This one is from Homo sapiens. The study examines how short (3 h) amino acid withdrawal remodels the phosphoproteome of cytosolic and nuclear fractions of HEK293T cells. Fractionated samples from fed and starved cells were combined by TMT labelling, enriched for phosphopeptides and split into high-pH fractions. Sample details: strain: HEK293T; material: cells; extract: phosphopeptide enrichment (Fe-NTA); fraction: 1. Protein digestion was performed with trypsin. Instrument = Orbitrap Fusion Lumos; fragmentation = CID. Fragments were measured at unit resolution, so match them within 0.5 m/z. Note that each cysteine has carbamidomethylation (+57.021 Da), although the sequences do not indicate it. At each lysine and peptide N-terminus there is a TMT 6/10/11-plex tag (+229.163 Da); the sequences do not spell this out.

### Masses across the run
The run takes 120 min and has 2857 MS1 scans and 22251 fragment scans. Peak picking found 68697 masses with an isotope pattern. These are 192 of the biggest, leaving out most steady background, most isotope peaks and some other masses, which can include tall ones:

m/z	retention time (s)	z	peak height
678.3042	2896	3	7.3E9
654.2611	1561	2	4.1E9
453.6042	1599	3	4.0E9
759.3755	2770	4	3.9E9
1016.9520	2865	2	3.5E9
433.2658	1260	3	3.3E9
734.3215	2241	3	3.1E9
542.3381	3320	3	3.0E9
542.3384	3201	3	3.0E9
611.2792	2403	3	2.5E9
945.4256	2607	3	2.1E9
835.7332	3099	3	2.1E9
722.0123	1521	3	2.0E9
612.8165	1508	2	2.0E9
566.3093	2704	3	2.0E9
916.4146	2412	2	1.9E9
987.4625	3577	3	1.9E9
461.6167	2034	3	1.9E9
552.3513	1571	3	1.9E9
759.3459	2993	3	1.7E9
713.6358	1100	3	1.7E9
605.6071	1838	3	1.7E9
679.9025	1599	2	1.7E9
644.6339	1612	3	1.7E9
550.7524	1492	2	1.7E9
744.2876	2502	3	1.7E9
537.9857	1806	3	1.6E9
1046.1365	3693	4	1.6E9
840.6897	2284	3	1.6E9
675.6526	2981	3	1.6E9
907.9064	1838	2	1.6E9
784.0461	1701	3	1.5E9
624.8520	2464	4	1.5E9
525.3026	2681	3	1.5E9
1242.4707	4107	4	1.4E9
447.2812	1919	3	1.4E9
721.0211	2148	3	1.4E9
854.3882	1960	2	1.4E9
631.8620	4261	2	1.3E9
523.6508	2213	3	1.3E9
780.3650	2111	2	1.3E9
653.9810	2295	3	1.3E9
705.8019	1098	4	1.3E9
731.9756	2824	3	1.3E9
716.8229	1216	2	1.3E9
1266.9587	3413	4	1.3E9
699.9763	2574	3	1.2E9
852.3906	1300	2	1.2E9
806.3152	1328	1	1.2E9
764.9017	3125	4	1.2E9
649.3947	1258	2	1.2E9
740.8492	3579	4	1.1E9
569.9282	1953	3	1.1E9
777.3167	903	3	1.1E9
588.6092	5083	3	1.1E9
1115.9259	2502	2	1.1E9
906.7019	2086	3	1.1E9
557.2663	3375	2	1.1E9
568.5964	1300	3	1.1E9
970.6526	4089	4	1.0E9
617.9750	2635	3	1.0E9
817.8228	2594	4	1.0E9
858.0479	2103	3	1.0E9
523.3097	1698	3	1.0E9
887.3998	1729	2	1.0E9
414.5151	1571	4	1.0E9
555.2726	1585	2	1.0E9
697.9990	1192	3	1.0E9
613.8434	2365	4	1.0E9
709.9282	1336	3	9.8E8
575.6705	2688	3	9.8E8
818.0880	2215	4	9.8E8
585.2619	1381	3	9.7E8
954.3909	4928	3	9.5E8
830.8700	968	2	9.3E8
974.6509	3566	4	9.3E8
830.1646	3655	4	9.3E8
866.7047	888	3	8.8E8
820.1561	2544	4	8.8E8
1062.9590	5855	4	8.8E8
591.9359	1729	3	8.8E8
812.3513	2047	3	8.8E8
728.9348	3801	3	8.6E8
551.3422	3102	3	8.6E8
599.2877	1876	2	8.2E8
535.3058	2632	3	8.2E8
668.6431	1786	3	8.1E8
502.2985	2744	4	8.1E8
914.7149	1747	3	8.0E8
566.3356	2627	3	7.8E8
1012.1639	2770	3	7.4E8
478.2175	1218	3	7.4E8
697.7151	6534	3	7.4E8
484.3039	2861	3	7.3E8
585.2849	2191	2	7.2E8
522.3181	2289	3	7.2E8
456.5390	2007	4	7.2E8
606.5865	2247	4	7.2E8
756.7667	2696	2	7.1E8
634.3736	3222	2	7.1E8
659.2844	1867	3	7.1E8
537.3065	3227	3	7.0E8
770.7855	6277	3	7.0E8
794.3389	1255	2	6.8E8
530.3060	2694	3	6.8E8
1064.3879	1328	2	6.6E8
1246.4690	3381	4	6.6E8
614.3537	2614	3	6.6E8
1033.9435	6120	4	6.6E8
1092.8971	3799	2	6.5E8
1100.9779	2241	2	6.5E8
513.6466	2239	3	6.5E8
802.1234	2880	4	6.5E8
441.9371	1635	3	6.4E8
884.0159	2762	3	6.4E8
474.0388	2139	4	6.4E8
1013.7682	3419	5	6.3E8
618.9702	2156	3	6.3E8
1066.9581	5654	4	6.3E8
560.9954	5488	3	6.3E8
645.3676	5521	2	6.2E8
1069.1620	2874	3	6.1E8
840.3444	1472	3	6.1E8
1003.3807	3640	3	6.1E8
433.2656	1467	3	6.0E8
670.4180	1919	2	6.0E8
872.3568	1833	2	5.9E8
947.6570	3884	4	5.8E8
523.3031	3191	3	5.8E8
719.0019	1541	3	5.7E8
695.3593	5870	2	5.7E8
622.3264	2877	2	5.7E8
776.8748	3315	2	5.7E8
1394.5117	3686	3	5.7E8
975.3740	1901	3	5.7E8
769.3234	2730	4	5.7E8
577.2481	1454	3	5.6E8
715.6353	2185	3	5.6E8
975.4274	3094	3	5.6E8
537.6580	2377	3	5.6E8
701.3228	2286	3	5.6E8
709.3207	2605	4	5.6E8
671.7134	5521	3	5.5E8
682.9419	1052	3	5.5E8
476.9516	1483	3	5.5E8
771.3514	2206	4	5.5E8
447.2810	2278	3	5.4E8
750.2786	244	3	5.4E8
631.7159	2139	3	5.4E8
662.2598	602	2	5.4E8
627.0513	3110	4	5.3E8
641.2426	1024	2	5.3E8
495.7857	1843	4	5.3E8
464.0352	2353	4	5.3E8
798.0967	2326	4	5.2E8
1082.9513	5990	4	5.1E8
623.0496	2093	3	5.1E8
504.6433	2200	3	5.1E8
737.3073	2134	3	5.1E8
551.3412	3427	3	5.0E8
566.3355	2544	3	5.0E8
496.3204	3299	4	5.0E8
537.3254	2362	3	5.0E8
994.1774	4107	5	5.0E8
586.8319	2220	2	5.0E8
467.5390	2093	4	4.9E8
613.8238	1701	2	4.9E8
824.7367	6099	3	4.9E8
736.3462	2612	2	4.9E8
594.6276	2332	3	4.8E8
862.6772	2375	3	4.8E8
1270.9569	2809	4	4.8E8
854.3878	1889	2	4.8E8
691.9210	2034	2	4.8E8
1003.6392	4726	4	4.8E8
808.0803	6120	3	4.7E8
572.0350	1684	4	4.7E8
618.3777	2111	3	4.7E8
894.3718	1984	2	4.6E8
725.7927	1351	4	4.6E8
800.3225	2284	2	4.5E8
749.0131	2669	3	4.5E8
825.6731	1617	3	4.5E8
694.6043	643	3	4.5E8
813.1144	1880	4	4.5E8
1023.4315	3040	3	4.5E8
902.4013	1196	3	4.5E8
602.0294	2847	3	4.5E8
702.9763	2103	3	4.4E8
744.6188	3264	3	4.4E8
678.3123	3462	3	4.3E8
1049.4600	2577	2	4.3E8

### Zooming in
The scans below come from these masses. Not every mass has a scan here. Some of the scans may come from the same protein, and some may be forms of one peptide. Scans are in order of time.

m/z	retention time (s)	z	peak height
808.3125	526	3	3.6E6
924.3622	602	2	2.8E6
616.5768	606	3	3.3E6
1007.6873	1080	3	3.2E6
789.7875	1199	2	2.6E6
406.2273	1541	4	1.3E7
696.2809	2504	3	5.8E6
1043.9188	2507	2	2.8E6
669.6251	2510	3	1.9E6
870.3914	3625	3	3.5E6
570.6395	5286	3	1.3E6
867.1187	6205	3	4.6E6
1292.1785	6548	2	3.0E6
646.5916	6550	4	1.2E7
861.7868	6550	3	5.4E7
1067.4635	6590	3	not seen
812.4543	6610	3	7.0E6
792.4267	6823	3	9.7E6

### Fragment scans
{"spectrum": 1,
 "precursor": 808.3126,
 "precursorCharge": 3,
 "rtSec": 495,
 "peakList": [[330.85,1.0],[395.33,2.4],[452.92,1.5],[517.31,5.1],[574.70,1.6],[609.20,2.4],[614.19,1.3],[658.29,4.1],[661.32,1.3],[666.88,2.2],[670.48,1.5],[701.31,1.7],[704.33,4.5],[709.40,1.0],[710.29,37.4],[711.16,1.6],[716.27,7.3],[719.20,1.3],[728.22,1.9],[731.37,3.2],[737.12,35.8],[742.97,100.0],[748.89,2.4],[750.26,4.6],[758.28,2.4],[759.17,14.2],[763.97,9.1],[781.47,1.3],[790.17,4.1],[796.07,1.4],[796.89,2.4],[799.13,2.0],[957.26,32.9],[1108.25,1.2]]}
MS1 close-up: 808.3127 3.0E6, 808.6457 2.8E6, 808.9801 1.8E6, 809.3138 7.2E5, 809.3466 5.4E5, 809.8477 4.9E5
Best candidate: NS[Phospho]NSNS[Phospho]DS[Phospho]DEDEQRK
Posterior probability: 65%
Next best: NSNS[Phospho]NS[Phospho]DS[Phospho]DEDEQRK 30%
Source protein: RNA polymerase-associated protein CTR9 homolog (CTR9, Q6PD62)
Assignments, taking the likeliest candidate:
  395.33 y4^2
  517.31 y6^2
  609.20 y8-98^2
  658.29 y8^2
  666.88 y9-98^2
  716.27 y9^2
  750.26 y10-98^2
  799.13 y10^2
  957.26 y13^2

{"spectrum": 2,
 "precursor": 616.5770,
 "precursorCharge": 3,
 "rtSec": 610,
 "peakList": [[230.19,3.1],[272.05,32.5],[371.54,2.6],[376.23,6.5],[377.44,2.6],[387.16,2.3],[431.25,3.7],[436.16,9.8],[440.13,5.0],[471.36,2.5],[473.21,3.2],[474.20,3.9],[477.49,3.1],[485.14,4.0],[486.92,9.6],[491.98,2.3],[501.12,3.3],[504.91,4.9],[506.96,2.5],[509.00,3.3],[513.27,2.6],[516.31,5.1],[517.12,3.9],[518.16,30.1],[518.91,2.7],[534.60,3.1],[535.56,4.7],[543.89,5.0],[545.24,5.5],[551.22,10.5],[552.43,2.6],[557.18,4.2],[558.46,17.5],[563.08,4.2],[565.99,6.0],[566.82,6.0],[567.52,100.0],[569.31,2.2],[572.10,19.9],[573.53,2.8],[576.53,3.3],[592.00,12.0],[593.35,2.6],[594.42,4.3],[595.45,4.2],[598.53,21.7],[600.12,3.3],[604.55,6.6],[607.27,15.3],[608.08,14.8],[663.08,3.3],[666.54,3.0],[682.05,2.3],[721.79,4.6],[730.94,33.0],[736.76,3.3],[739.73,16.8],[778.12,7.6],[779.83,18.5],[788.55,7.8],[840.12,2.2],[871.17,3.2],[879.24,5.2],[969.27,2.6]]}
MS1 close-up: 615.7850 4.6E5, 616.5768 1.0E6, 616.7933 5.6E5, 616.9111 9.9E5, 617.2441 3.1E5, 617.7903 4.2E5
Best candidate: EAS[Phospho]ENETDM[Oxidation]EDPR
Posterior probability: 90%
Source protein: Nesprin-2 (SYNE2, Q8WXH0)
Assignments:
  272.05 y2
  387.16 y3
  436.16 b6-98^2
  440.13 y7^2
  486.92 b7-98^2
  663.08 y5
  730.94 b10^2
  739.73 b11-98^2
  778.12 y6
  779.83 b11-18^2
  840.12 b5
  879.24 y7
  969.27 b6

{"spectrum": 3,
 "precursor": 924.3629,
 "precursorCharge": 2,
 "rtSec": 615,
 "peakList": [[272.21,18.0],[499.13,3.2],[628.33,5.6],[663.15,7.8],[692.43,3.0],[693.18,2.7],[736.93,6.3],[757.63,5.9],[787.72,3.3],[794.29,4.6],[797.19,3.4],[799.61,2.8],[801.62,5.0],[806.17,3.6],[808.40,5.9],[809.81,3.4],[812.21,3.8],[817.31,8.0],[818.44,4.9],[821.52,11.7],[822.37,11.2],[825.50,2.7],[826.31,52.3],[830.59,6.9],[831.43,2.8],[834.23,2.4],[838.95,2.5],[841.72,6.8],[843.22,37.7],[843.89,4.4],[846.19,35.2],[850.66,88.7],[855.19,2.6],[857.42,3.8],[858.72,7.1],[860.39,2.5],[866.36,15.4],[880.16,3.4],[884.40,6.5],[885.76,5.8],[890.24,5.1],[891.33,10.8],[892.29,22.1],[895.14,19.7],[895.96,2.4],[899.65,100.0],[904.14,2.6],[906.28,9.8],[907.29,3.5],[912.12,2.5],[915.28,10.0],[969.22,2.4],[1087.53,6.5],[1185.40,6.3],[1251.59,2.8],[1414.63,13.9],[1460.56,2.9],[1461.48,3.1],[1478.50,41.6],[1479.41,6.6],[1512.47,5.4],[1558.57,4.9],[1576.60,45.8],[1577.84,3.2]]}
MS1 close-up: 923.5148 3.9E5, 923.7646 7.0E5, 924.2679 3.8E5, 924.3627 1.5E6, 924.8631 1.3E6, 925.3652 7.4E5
Same neutral mass as scan 2, in a different charge state and at about the same time. Recurring here: that scan's b6, y2 and y5.
Best candidate: EAS[Phospho]ENETDM[Oxidation]EDPR
Posterior probability: 98%
Source protein: Nesprin-2 (SYNE2, Q8WXH0)
Assignments:
  272.21 y2
  628.33 b4-98
  663.15 y5
  915.28 p-18^2
  969.22 b6
  1087.53 b8-98
  1185.40 b8
  1251.59 y10
  1461.48 b10
  1478.50 b11-98
  1479.41 b11-98 13C
  1558.57 b11-18
  1576.60 b11

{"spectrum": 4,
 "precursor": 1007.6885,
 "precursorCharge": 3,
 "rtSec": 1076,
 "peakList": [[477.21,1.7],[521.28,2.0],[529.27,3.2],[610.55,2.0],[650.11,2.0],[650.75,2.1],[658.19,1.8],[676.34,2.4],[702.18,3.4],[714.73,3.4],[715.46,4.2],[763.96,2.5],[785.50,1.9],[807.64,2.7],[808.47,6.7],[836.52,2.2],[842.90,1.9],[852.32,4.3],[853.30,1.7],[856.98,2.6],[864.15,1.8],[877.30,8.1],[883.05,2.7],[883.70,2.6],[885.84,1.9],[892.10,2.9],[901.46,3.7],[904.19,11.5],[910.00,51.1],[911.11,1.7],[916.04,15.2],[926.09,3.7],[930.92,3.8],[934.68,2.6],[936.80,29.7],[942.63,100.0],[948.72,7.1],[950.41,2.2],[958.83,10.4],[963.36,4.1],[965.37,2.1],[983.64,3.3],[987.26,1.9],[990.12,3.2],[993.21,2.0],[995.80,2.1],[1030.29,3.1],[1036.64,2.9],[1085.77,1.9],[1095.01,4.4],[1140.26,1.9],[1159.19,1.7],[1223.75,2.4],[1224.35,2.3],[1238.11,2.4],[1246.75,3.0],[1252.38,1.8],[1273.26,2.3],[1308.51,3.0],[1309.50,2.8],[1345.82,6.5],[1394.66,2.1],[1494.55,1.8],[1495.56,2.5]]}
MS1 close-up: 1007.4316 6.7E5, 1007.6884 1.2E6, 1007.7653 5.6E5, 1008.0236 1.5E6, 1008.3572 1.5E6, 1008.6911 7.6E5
Best candidate: none found

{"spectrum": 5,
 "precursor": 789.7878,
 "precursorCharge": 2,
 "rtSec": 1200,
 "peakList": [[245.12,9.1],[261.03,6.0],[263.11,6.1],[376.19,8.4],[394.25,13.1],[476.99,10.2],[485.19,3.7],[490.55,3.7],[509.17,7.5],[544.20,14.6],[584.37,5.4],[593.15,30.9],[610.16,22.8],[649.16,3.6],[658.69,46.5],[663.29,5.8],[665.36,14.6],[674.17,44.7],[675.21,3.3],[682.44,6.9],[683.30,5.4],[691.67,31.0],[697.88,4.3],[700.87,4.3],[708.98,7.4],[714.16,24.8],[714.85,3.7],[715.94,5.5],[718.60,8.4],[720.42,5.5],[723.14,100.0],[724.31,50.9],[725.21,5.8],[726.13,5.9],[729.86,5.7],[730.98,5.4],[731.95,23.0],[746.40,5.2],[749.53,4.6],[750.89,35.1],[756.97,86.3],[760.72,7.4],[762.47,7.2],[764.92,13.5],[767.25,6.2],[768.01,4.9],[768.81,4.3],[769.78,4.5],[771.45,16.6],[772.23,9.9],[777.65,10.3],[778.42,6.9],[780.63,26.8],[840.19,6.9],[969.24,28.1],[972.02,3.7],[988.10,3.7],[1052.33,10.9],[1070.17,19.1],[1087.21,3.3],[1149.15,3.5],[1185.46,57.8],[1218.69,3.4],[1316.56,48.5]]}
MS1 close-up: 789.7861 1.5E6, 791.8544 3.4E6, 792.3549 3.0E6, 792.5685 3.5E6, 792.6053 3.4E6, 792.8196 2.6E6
Compared with scan 2, this peptide measures about 269.15 Da lighter. The peaks in common include scan 2's b5 and b6. Shifted by that mass: scan 2's y5 to 394.25 (y3 here), y6 to 509.17 (y4 here), y7 to 610.16 (y5 here).
Best candidate: EAS[Phospho]ENETDMED
Posterior probability: 99%
Source protein: Nesprin-2 (SYNE2, Q8WXH0)
Assignments:
  245.12 y2-18
  263.11 y2
  376.19 y3-18
  394.25 y3
  509.17 y4
  610.16 y5
  726.13 b4
  780.63 p-18^2
  840.19 b5
  969.24 b6
  1052.33 b7-18
  1070.17 b7
  1185.46 b8
  1218.69 b9-98
  1316.56 b9

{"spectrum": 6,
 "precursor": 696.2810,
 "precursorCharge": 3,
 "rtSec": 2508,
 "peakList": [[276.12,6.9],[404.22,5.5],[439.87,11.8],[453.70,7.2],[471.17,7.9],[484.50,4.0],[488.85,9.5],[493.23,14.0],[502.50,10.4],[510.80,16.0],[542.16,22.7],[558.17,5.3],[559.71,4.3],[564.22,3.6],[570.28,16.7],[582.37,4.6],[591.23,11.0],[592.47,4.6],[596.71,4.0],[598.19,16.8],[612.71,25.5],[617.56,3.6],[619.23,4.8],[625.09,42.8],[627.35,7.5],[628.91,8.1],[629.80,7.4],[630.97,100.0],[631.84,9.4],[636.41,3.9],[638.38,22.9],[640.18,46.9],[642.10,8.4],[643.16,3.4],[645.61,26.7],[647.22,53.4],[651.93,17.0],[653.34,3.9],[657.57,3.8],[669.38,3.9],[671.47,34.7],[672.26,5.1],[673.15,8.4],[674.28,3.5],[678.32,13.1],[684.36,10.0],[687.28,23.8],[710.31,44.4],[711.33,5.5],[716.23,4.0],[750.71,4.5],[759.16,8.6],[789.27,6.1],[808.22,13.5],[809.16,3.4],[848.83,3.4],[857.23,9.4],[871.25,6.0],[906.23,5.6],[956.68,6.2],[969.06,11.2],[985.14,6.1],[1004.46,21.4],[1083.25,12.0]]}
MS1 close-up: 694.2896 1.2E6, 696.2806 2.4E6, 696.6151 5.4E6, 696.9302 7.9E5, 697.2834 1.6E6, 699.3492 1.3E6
Best candidate: QIVGT[Phospho]PVNS[Phospho]EDS[Phospho]DTR
Posterior probability: 98%
Source protein: Deoxynucleotidyltransferase terminal-interacting protein 2 (DNTTIP2, Q5QJE6)
Assignments:
  276.12 y2
  453.70 b7-98^2
  471.17 b2
  493.23 y8-98^2
  510.80 b8-98^2
  542.16 y8^2
  558.17 y4
  559.71 b8^2
  570.28 b3
  591.23 y10-98^2
  627.35 b4
  640.18 y10^2
  673.15 y5
  674.28 y5 13C
  710.31 y12-98^2 or b5-98
  716.23 b11-98^2
  759.16 y12^2
  848.83 b12^2
  857.23 b13-98^2
  871.25 y7-98
  906.23 b13^2
  969.06 y7
  1004.46 b7
  1083.25 y8

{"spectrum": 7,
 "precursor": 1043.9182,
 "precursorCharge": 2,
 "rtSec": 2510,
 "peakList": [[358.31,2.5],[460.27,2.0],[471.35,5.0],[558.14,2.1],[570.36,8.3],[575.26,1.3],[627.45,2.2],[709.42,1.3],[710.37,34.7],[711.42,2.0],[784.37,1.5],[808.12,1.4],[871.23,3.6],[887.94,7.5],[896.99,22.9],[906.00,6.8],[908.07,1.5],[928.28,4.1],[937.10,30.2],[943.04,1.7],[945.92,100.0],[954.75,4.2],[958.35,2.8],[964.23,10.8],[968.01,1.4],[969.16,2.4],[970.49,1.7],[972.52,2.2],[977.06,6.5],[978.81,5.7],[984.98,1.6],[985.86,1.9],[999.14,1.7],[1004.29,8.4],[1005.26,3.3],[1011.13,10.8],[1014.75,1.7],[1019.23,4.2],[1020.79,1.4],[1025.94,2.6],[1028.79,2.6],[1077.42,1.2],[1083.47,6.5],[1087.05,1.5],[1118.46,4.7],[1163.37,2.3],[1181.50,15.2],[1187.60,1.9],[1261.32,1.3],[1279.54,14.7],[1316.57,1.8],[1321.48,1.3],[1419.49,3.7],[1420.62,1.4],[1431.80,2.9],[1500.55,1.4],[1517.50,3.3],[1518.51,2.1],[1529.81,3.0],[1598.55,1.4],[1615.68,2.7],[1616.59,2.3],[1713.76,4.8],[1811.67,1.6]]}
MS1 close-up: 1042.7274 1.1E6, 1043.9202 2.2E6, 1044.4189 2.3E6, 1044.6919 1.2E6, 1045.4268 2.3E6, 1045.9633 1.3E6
Same neutral mass as scan 6, at another charge and at about the same time. The peaks in common include scan 6's b2, b3, b4, b7, y4, y7 and y8.
Best candidate: QIVGT[Phospho]PVNS[Phospho]EDS[Phospho]DTR
Posterior probability: 99%
Source protein: Deoxynucleotidyltransferase terminal-interacting protein 2 (DNTTIP2, Q5QJE6)
Assignments:
  358.31 b1
  460.27 y4-98
  471.35 b2
  558.14 y4
  570.36 b3
  575.26 y5-98
  627.45 b4
  710.37 b5-98 or y12-98^2
  871.23 y7-98
  969.16 y7
  1004.29 b7
  1005.26 b7 13C
  1083.47 y8
  1118.46 b8
  1181.50 y10-98
  1187.60 b9-98
  1279.54 y10
  1316.57 b10-98
  1419.49 y12-98
  1420.62 y12-98 13C
  1431.80 b11-98
  1517.50 y12
  1529.81 b11
  1713.76 b13-98
  1811.67 b13

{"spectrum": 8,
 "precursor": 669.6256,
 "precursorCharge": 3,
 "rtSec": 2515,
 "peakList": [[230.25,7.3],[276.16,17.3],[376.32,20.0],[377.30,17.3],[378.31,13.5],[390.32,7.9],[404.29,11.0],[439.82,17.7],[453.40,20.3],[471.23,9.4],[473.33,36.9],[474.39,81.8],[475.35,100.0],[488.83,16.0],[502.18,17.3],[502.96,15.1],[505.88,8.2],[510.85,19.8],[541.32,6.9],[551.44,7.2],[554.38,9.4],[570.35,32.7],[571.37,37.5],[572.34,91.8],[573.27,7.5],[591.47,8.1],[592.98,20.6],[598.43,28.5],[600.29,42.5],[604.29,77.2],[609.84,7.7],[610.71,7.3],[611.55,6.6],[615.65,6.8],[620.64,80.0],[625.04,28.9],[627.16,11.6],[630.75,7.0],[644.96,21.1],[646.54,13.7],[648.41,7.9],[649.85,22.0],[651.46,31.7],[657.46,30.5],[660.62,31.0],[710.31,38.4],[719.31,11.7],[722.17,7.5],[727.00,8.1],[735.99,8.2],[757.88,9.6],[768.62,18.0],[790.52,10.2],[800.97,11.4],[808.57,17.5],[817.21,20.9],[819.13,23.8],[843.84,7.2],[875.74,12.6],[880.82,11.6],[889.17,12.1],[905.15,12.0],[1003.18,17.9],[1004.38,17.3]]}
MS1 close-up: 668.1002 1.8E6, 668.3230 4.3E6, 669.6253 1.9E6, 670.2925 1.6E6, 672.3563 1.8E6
Against scan 6, the neutral mass is about 79.97 Da lighter. The peaks in common include scan 6's b2, b3, b4 and y2. Moved by the same mass, divided by the ion's charge: that scan's y5 to 592.98, y7 to 889.17, y8 to 1003.18, y8^2 to 502.18, y10^2 to 600.29.
Best candidate: QIVGT[Phospho]PVNS[Phospho]EDSDTR
Posterior probability: 50%
Next best: QIVGT[Phospho]PVNSEDS[Phospho]DTR 50%
Source protein: Deoxynucleotidyltransferase terminal-interacting protein 2 (DNTTIP2, Q5QJE6)
Assignments, taking the likeliest candidate:
  276.16 y2
  471.23 b2
  502.18 y8^2
  510.85 b8-98^2
  570.35 b3
  592.98 y5
  600.29 y10^2
  627.16 b4
  710.31 b5-98 or y12-18^2
  719.31 y12^2
  722.17 y6
  768.62 y13^2
  817.21 b13-98^2
  889.17 y7
  905.15 y8-98 or b6
  1003.18 y8

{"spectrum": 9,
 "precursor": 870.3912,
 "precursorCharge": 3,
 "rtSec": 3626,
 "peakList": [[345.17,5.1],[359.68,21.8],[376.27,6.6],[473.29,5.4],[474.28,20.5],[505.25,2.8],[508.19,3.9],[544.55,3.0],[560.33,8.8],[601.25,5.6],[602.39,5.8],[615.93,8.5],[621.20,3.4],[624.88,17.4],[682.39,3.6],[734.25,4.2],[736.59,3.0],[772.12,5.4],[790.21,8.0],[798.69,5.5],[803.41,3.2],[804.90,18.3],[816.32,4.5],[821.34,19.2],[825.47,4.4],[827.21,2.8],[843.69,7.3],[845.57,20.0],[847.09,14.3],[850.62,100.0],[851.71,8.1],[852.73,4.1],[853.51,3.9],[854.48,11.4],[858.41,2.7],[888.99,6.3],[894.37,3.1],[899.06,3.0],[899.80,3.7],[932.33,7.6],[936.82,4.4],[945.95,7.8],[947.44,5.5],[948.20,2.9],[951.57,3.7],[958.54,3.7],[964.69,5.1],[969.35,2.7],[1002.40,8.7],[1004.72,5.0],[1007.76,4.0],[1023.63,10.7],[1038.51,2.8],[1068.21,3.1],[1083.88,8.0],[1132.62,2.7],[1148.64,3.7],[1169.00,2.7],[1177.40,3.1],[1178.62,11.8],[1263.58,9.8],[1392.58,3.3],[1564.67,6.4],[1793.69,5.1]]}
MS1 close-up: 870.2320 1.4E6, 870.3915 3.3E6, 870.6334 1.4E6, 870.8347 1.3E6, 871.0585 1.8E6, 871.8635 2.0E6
Best candidate: DYLLS[Phospho]ESEDEGDNDGERK
Posterior probability: 75%
Next best: DYLLSES[Phospho]EDEGDNDGERK 20%
Source protein: U3 small nucleolar RNA-associated protein 14 homolog A (UTP14A, Q9BVJ6)
Assignments, taking the likeliest candidate:
  345.17 b1
  359.68 y4^2
  376.27 y1
  474.28 y6^2
  508.19 b2
  560.33 y8^2
  615.93 y9-18^2
  621.20 b3
  624.88 y9^2
  682.39 y10^2
  734.25 b4
  803.41 b5-98
  888.99 b13^2
  945.95 y15-98^2
  947.44 y6
  1002.40 y16-98^2 or a6
  1148.64 b8-98
  1263.58 b9-98
  1392.58 b10-98
  1564.67 b12-98
  1793.69 b14-98

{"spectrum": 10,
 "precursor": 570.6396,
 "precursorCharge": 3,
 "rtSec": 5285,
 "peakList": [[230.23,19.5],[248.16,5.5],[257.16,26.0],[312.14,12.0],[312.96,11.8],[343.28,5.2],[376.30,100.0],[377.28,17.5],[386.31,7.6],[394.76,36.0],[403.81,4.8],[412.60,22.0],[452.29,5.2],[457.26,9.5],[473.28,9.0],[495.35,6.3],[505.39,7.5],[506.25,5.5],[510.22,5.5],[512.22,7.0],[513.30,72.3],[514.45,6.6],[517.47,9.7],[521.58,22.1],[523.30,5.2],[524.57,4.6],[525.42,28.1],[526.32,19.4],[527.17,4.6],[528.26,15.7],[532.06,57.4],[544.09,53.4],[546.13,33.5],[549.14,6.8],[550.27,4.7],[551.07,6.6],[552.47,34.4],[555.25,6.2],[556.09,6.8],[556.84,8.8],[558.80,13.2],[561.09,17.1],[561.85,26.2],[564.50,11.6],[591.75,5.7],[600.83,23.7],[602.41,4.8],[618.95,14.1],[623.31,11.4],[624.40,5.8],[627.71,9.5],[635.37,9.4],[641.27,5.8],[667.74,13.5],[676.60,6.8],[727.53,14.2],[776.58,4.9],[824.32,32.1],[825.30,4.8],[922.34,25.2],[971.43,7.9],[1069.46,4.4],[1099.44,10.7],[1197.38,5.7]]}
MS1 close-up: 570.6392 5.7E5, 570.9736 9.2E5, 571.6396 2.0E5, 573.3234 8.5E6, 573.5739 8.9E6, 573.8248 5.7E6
Best candidate: IS[Phospho]LPSDFQHK
Posterior probability: 98%
Source protein: Mitogen-activated protein kinase kinase kinase 21 (MAP3K21, Q5TCX8) (or a close relative)
Assignments:
  257.16 y2^2
  343.28 b1
  376.30 y1
  377.28 y1 13C
  394.76 y4^2
  412.60 b6-98^2
  452.29 y5^2
  495.35 y2-18
  510.22 b2
  513.30 y2
  514.45 y2 13C
  525.42 b3-98
  544.09 y7^2
  600.83 y8^2
  618.95 b9-98^2
  623.31 b3
  635.37 y9-98^2
  641.27 y3
  667.74 b9^2
  824.32 b6-98
  825.30 b6-98 13C
  922.34 b6
  971.43 b7-98
  1069.46 b7
  1099.44 b8-98
  1197.38 b8

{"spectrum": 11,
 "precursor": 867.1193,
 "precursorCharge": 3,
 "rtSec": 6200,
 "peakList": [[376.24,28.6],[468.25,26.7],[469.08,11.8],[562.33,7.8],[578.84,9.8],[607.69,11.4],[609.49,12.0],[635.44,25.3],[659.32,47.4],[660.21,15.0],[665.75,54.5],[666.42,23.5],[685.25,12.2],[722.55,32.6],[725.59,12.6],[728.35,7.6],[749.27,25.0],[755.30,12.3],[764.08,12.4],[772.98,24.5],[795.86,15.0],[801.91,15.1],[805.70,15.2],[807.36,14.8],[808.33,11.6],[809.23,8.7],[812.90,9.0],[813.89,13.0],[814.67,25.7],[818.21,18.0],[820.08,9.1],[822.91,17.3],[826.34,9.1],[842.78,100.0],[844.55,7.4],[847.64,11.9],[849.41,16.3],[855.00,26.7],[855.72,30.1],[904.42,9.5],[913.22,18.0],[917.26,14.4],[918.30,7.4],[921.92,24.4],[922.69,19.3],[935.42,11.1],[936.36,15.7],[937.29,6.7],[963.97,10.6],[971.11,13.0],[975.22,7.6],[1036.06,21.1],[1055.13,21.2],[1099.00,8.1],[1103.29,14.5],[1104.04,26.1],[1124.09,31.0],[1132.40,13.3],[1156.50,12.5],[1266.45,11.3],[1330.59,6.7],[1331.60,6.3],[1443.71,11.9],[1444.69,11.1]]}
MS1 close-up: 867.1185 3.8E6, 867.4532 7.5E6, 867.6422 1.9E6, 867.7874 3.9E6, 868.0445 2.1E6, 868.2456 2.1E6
Best candidate: EQM[Oxidation]IDLQNLLTTQS[Phospho]PSVK
Posterior probability: 98%
Source protein: U3 small nucleolar RNA-associated protein 14 homolog A (UTP14A, Q9BVJ6)
Assignments:
  376.24 y1
  562.33 y3
  578.84 y8^2
  635.44 y9^2
  659.32 y4
  660.21 y4 13C
  665.75 b9^2
  722.55 b10^2
  728.35 y5-98
  749.27 y11^2
  764.08 y12-98^2 or b11-18^2
  772.98 b11^2
  812.90 y12^2
  826.34 y5
  844.55 b5-18
  921.92 b14-98^2
  936.36 y6-18
  937.29 y6-18 13C
  971.11 b14^2
  1156.50 y8
  1330.59 b9
  1331.60 b9 13C
  1443.71 b10
  1444.69 b10 13C

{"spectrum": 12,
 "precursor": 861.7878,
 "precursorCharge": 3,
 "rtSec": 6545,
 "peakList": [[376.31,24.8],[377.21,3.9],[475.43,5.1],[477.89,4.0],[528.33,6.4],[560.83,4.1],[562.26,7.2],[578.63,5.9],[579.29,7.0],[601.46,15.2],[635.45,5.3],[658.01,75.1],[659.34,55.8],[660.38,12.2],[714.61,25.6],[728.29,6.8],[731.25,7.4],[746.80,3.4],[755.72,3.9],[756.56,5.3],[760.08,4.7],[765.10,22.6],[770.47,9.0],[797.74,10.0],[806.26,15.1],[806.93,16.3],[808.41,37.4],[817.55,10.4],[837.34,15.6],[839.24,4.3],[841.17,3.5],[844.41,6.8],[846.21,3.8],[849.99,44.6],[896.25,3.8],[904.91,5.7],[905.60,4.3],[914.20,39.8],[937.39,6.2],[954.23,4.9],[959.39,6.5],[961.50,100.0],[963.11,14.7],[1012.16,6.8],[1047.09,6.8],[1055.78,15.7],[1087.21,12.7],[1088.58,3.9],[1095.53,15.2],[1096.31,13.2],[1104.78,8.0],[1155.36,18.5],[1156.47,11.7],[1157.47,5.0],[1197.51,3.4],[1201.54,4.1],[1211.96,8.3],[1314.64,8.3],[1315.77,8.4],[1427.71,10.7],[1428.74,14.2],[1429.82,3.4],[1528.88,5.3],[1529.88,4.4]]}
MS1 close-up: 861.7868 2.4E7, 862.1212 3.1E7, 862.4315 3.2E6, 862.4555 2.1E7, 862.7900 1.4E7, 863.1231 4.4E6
Relative to scan 11, the neutral mass is about 15.99 Da lighter. Shared peaks include that scan's y1, y3, y4 and y9^2. Shifted by that mass, divided by the ion's charge: that scan's b9 to 1314.64, b9^2 to 658.01, b10 to 1427.71, b10^2 to 714.61, b11^2 to 765.10.
Best candidate: EQMIDLQNLLTTQS[Phospho]PSVK
Posterior probability: 95%
Source protein: U3 small nucleolar RNA-associated protein 14 homolog A (UTP14A, Q9BVJ6)
Assignments:
  376.31 y1
  377.21 y1 13C
  475.43 y2
  477.89 y6^2
  528.33 y7^2
  562.26 y3
  635.45 y9^2
  658.01 b9^2
  659.34 y4
  660.38 y4 13C
  714.61 b10^2
  728.29 y5-98
  731.25 b4
  765.10 b11^2
  808.41 y5-18
  846.21 b5
  914.20 b14-98^2
  937.39 y6-17
  959.39 b6
  963.11 b14^2
  1055.78 b17-98^2
  1095.53 b17-18^2
  1104.78 b17^2 or y17-17^2
  1201.54 b8
  1314.64 b9
  1315.77 b9 13C
  1427.71 b10
  1528.88 b11
  1529.88 b11 13C

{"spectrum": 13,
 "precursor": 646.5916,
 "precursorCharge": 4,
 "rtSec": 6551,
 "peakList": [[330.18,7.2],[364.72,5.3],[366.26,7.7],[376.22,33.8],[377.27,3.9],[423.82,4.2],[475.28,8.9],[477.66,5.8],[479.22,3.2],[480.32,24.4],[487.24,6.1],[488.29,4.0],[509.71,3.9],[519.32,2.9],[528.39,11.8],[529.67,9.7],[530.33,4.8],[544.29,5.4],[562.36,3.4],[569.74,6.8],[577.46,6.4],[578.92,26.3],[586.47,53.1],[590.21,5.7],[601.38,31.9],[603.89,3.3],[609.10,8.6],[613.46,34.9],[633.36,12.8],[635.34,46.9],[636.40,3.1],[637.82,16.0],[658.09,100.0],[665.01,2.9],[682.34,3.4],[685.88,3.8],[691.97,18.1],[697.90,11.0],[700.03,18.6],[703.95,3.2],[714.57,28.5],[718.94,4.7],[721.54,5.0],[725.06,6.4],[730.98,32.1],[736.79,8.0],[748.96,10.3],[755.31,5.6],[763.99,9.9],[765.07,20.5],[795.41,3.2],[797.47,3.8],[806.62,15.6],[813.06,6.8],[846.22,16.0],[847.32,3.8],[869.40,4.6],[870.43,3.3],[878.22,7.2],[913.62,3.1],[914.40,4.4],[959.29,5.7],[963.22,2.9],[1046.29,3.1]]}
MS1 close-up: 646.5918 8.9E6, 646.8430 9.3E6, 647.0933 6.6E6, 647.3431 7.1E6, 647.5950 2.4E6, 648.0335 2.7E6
Same neutral mass as scan 12, at another charge and at about the same time. The peaks in common include that scan's b9^2, b10^2, b11^2, y1, y2, y3, y7^2 and y9^2.
Best candidate: EQMIDLQNLLTTQS[Phospho]PSVK
Posterior probability: 95%
Source protein: U3 small nucleolar RNA-associated protein 14 homolog A (UTP14A, Q9BVJ6)
Assignments:
  364.72 y5-98^2
  376.22 y1
  377.27 y1 13C
  475.28 y2
  479.22 y7-98^2
  480.32 b6^2
  487.24 b2
  528.39 y7^2
  529.67 y8-98^2
  562.36 y3
  578.92 y8^2
  586.47 y9-98^2
  590.21 a3
  601.38 b8^2
  635.34 y9^2
  658.09 b9^2
  691.97 y10^2
  700.03 y11-98^2
  714.57 b10^2
  748.96 y11^2
  763.99 y12-98^2
  765.07 b11^2
  806.62 b12-18^2
  813.06 y12^2
  846.22 b5
  847.32 b5 13C
  869.40 y13^2
  959.29 b6

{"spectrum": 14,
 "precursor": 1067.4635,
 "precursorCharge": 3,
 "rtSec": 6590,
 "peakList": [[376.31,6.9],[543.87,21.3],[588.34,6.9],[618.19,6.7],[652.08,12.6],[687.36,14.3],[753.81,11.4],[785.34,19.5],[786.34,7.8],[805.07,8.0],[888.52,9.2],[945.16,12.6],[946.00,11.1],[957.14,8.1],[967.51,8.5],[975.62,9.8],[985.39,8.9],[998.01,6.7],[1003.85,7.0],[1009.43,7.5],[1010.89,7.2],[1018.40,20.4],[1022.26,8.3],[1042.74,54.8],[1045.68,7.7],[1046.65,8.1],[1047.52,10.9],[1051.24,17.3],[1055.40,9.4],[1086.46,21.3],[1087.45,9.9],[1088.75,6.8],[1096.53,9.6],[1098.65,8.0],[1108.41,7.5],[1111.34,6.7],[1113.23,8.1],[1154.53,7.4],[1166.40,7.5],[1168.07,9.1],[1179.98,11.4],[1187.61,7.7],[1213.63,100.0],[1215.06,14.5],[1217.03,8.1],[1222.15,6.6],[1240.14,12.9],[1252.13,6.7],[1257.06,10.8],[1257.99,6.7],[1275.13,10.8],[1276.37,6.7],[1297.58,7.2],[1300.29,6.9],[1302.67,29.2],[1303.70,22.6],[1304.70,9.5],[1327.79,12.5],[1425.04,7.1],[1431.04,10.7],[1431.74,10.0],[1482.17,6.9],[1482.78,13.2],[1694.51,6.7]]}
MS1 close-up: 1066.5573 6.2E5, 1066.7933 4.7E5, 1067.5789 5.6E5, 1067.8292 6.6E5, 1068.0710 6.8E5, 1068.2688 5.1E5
Best candidate: no confident match

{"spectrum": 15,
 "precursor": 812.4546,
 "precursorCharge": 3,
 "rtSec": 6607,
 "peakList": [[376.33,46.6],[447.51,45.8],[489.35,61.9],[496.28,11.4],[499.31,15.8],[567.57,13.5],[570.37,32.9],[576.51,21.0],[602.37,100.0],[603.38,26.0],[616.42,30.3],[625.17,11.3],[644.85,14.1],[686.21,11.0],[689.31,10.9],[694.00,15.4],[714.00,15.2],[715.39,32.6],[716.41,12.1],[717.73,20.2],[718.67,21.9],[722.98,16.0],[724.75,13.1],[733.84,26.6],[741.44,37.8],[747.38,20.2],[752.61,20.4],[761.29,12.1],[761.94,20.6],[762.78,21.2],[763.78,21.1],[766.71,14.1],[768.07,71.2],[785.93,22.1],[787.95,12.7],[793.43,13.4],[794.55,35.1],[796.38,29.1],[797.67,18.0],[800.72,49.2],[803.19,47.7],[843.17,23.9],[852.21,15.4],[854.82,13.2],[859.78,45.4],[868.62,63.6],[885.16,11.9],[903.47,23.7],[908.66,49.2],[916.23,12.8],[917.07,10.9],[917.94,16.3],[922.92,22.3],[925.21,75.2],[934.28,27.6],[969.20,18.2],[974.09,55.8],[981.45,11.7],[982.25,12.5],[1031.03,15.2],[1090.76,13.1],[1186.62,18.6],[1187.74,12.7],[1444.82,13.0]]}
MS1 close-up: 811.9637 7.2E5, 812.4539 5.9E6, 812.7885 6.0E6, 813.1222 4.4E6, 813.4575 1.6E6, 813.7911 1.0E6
Best candidate: IRPLSDGNS[Phospho]PWSTILIK
Posterior probability: 70%
Next best: IRPLS[Phospho]DGNSPWSTILIK 30%
Source protein: Mitogen-activated protein kinase kinase kinase 21 (MAP3K21, Q5TCX8)
Assignments, taking the likeliest candidate:
  376.33 y1
  489.35 y2
  499.31 b2
  576.51 b9-98^2
  602.37 y3
  603.38 y3 13C
  616.42 b9-18^2
  625.17 b9^2 or b10-98^2
  714.00 y11-98^2
  715.39 y4
  716.41 y4 13C
  717.73 b11-98^2
  761.29 b12-98^2
  762.78 y11^2
  766.71 b11^2
  796.38 b5
  868.62 b14-98^2
  903.47 y6
  925.21 b15-98^2
  969.20 y15^2
  974.09 b15^2
  981.45 b16-98^2
  1186.62 y8
  1187.74 y8 13C

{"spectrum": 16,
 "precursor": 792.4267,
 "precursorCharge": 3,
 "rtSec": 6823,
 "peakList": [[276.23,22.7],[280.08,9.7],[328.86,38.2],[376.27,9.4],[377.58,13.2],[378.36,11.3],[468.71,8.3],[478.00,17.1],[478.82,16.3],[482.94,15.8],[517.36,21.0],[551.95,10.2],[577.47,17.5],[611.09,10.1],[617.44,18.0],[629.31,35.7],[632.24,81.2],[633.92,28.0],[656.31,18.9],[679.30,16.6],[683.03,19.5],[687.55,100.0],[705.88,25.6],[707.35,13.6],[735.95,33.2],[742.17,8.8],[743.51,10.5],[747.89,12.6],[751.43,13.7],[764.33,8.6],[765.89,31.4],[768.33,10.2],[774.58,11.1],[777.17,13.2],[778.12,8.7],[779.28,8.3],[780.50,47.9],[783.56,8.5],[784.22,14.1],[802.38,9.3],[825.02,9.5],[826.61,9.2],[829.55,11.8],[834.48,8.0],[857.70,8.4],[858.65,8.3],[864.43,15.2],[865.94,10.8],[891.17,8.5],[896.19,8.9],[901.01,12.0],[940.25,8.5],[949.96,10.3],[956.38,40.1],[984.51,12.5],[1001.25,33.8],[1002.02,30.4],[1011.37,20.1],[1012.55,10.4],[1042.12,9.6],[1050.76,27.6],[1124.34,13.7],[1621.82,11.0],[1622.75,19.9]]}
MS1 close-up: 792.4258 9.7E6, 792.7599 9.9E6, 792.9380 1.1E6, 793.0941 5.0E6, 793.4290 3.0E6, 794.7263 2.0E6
Best candidate: KS[Phospho]PLSSILFSALDSDTR
Posterior probability: 99%
Source protein: KAT8 regulatory NSL complex subunit 1 (KANSL1, Q7Z3B3)
Assignments:
  276.23 y2
  328.86 b2-98^2
  377.58 b2^2 or b3-98^2
  478.00 y4
  482.94 b4^2
  577.47 b7-98^2
  633.92 b8-98^2
  656.31 b2-98
  683.03 b8^2
  707.35 b9-98^2
  777.17 y7
  778.12 y7 13C
  864.43 y8
  949.96 b13^2
  1001.25 b15-98^2
  1011.37 y9
  1012.55 y9 13C
  1050.76 b15^2
  1124.34 y10
  1621.82 y15

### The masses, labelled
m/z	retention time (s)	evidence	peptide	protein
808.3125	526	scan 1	NS[Phospho]NSNS[Phospho]DS[Phospho]DEDEQRK (site uncertain)	CTR9
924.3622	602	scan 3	EAS[Phospho]ENETDM[Oxidation]EDPR	SYNE2
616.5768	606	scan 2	EAS[Phospho]ENETDM[Oxidation]EDPR	SYNE2
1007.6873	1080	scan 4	unknown	-
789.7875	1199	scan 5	EAS[Phospho]ENETDMED	SYNE2
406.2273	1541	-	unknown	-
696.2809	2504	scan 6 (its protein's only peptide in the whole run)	QIVGT[Phospho]PVNS[Phospho]EDS[Phospho]DTR	DNTTIP2 (rests on one peptide)
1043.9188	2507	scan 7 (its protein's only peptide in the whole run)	QIVGT[Phospho]PVNS[Phospho]EDS[Phospho]DTR	DNTTIP2 (rests on one peptide)
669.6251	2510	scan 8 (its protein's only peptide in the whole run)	QIVGT[Phospho]PVNS[Phospho]EDSDTR (site uncertain)	DNTTIP2 (rests on one peptide)
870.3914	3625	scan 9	DYLLS[Phospho]ESEDEGDNDGERK (site uncertain)	UTP14A
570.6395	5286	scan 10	IS[Phospho]LPSDFQHK	MAP3K21 (or a close relative)
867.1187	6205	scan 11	EQM[Oxidation]IDLQNLLTTQS[Phospho]PSVK	UTP14A
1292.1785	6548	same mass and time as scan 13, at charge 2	EQMIDLQNLLTTQS[Phospho]PSVK	UTP14A
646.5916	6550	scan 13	EQMIDLQNLLTTQS[Phospho]PSVK	UTP14A
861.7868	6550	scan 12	EQMIDLQNLLTTQS[Phospho]PSVK	UTP14A
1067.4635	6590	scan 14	unknown	-
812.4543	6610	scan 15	IRPLSDGNS[Phospho]PWSTILIK (site uncertain)	MAP3K21
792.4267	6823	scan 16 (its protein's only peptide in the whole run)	KS[Phospho]PLSSILFSALDSDTR	KANSL1 (rests on one peptide)

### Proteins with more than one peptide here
- Scans 2, 3 and 5: 2 peptides of Nesprin-2 (SYNE2, Q8WXH0). These scans cover residues 6359-6371 of its 6885 residues.
- Scans 9, 11, 12 and 13: 2 peptides of U3 small nucleolar RNA-associated protein 14 homolog A (UTP14A, Q9BVJ6). These scans cover residues 25-42 and 556-573 of its 771 residues.
- Scans 10 and 15: 2 peptides of Mitogen-activated protein kinase kinase kinase 21 (MAP3K21, Q5TCX8). These scans cover residues 513-522 and 610-626 of its 1036 residues. 1 of the peptides could also come from a close relative.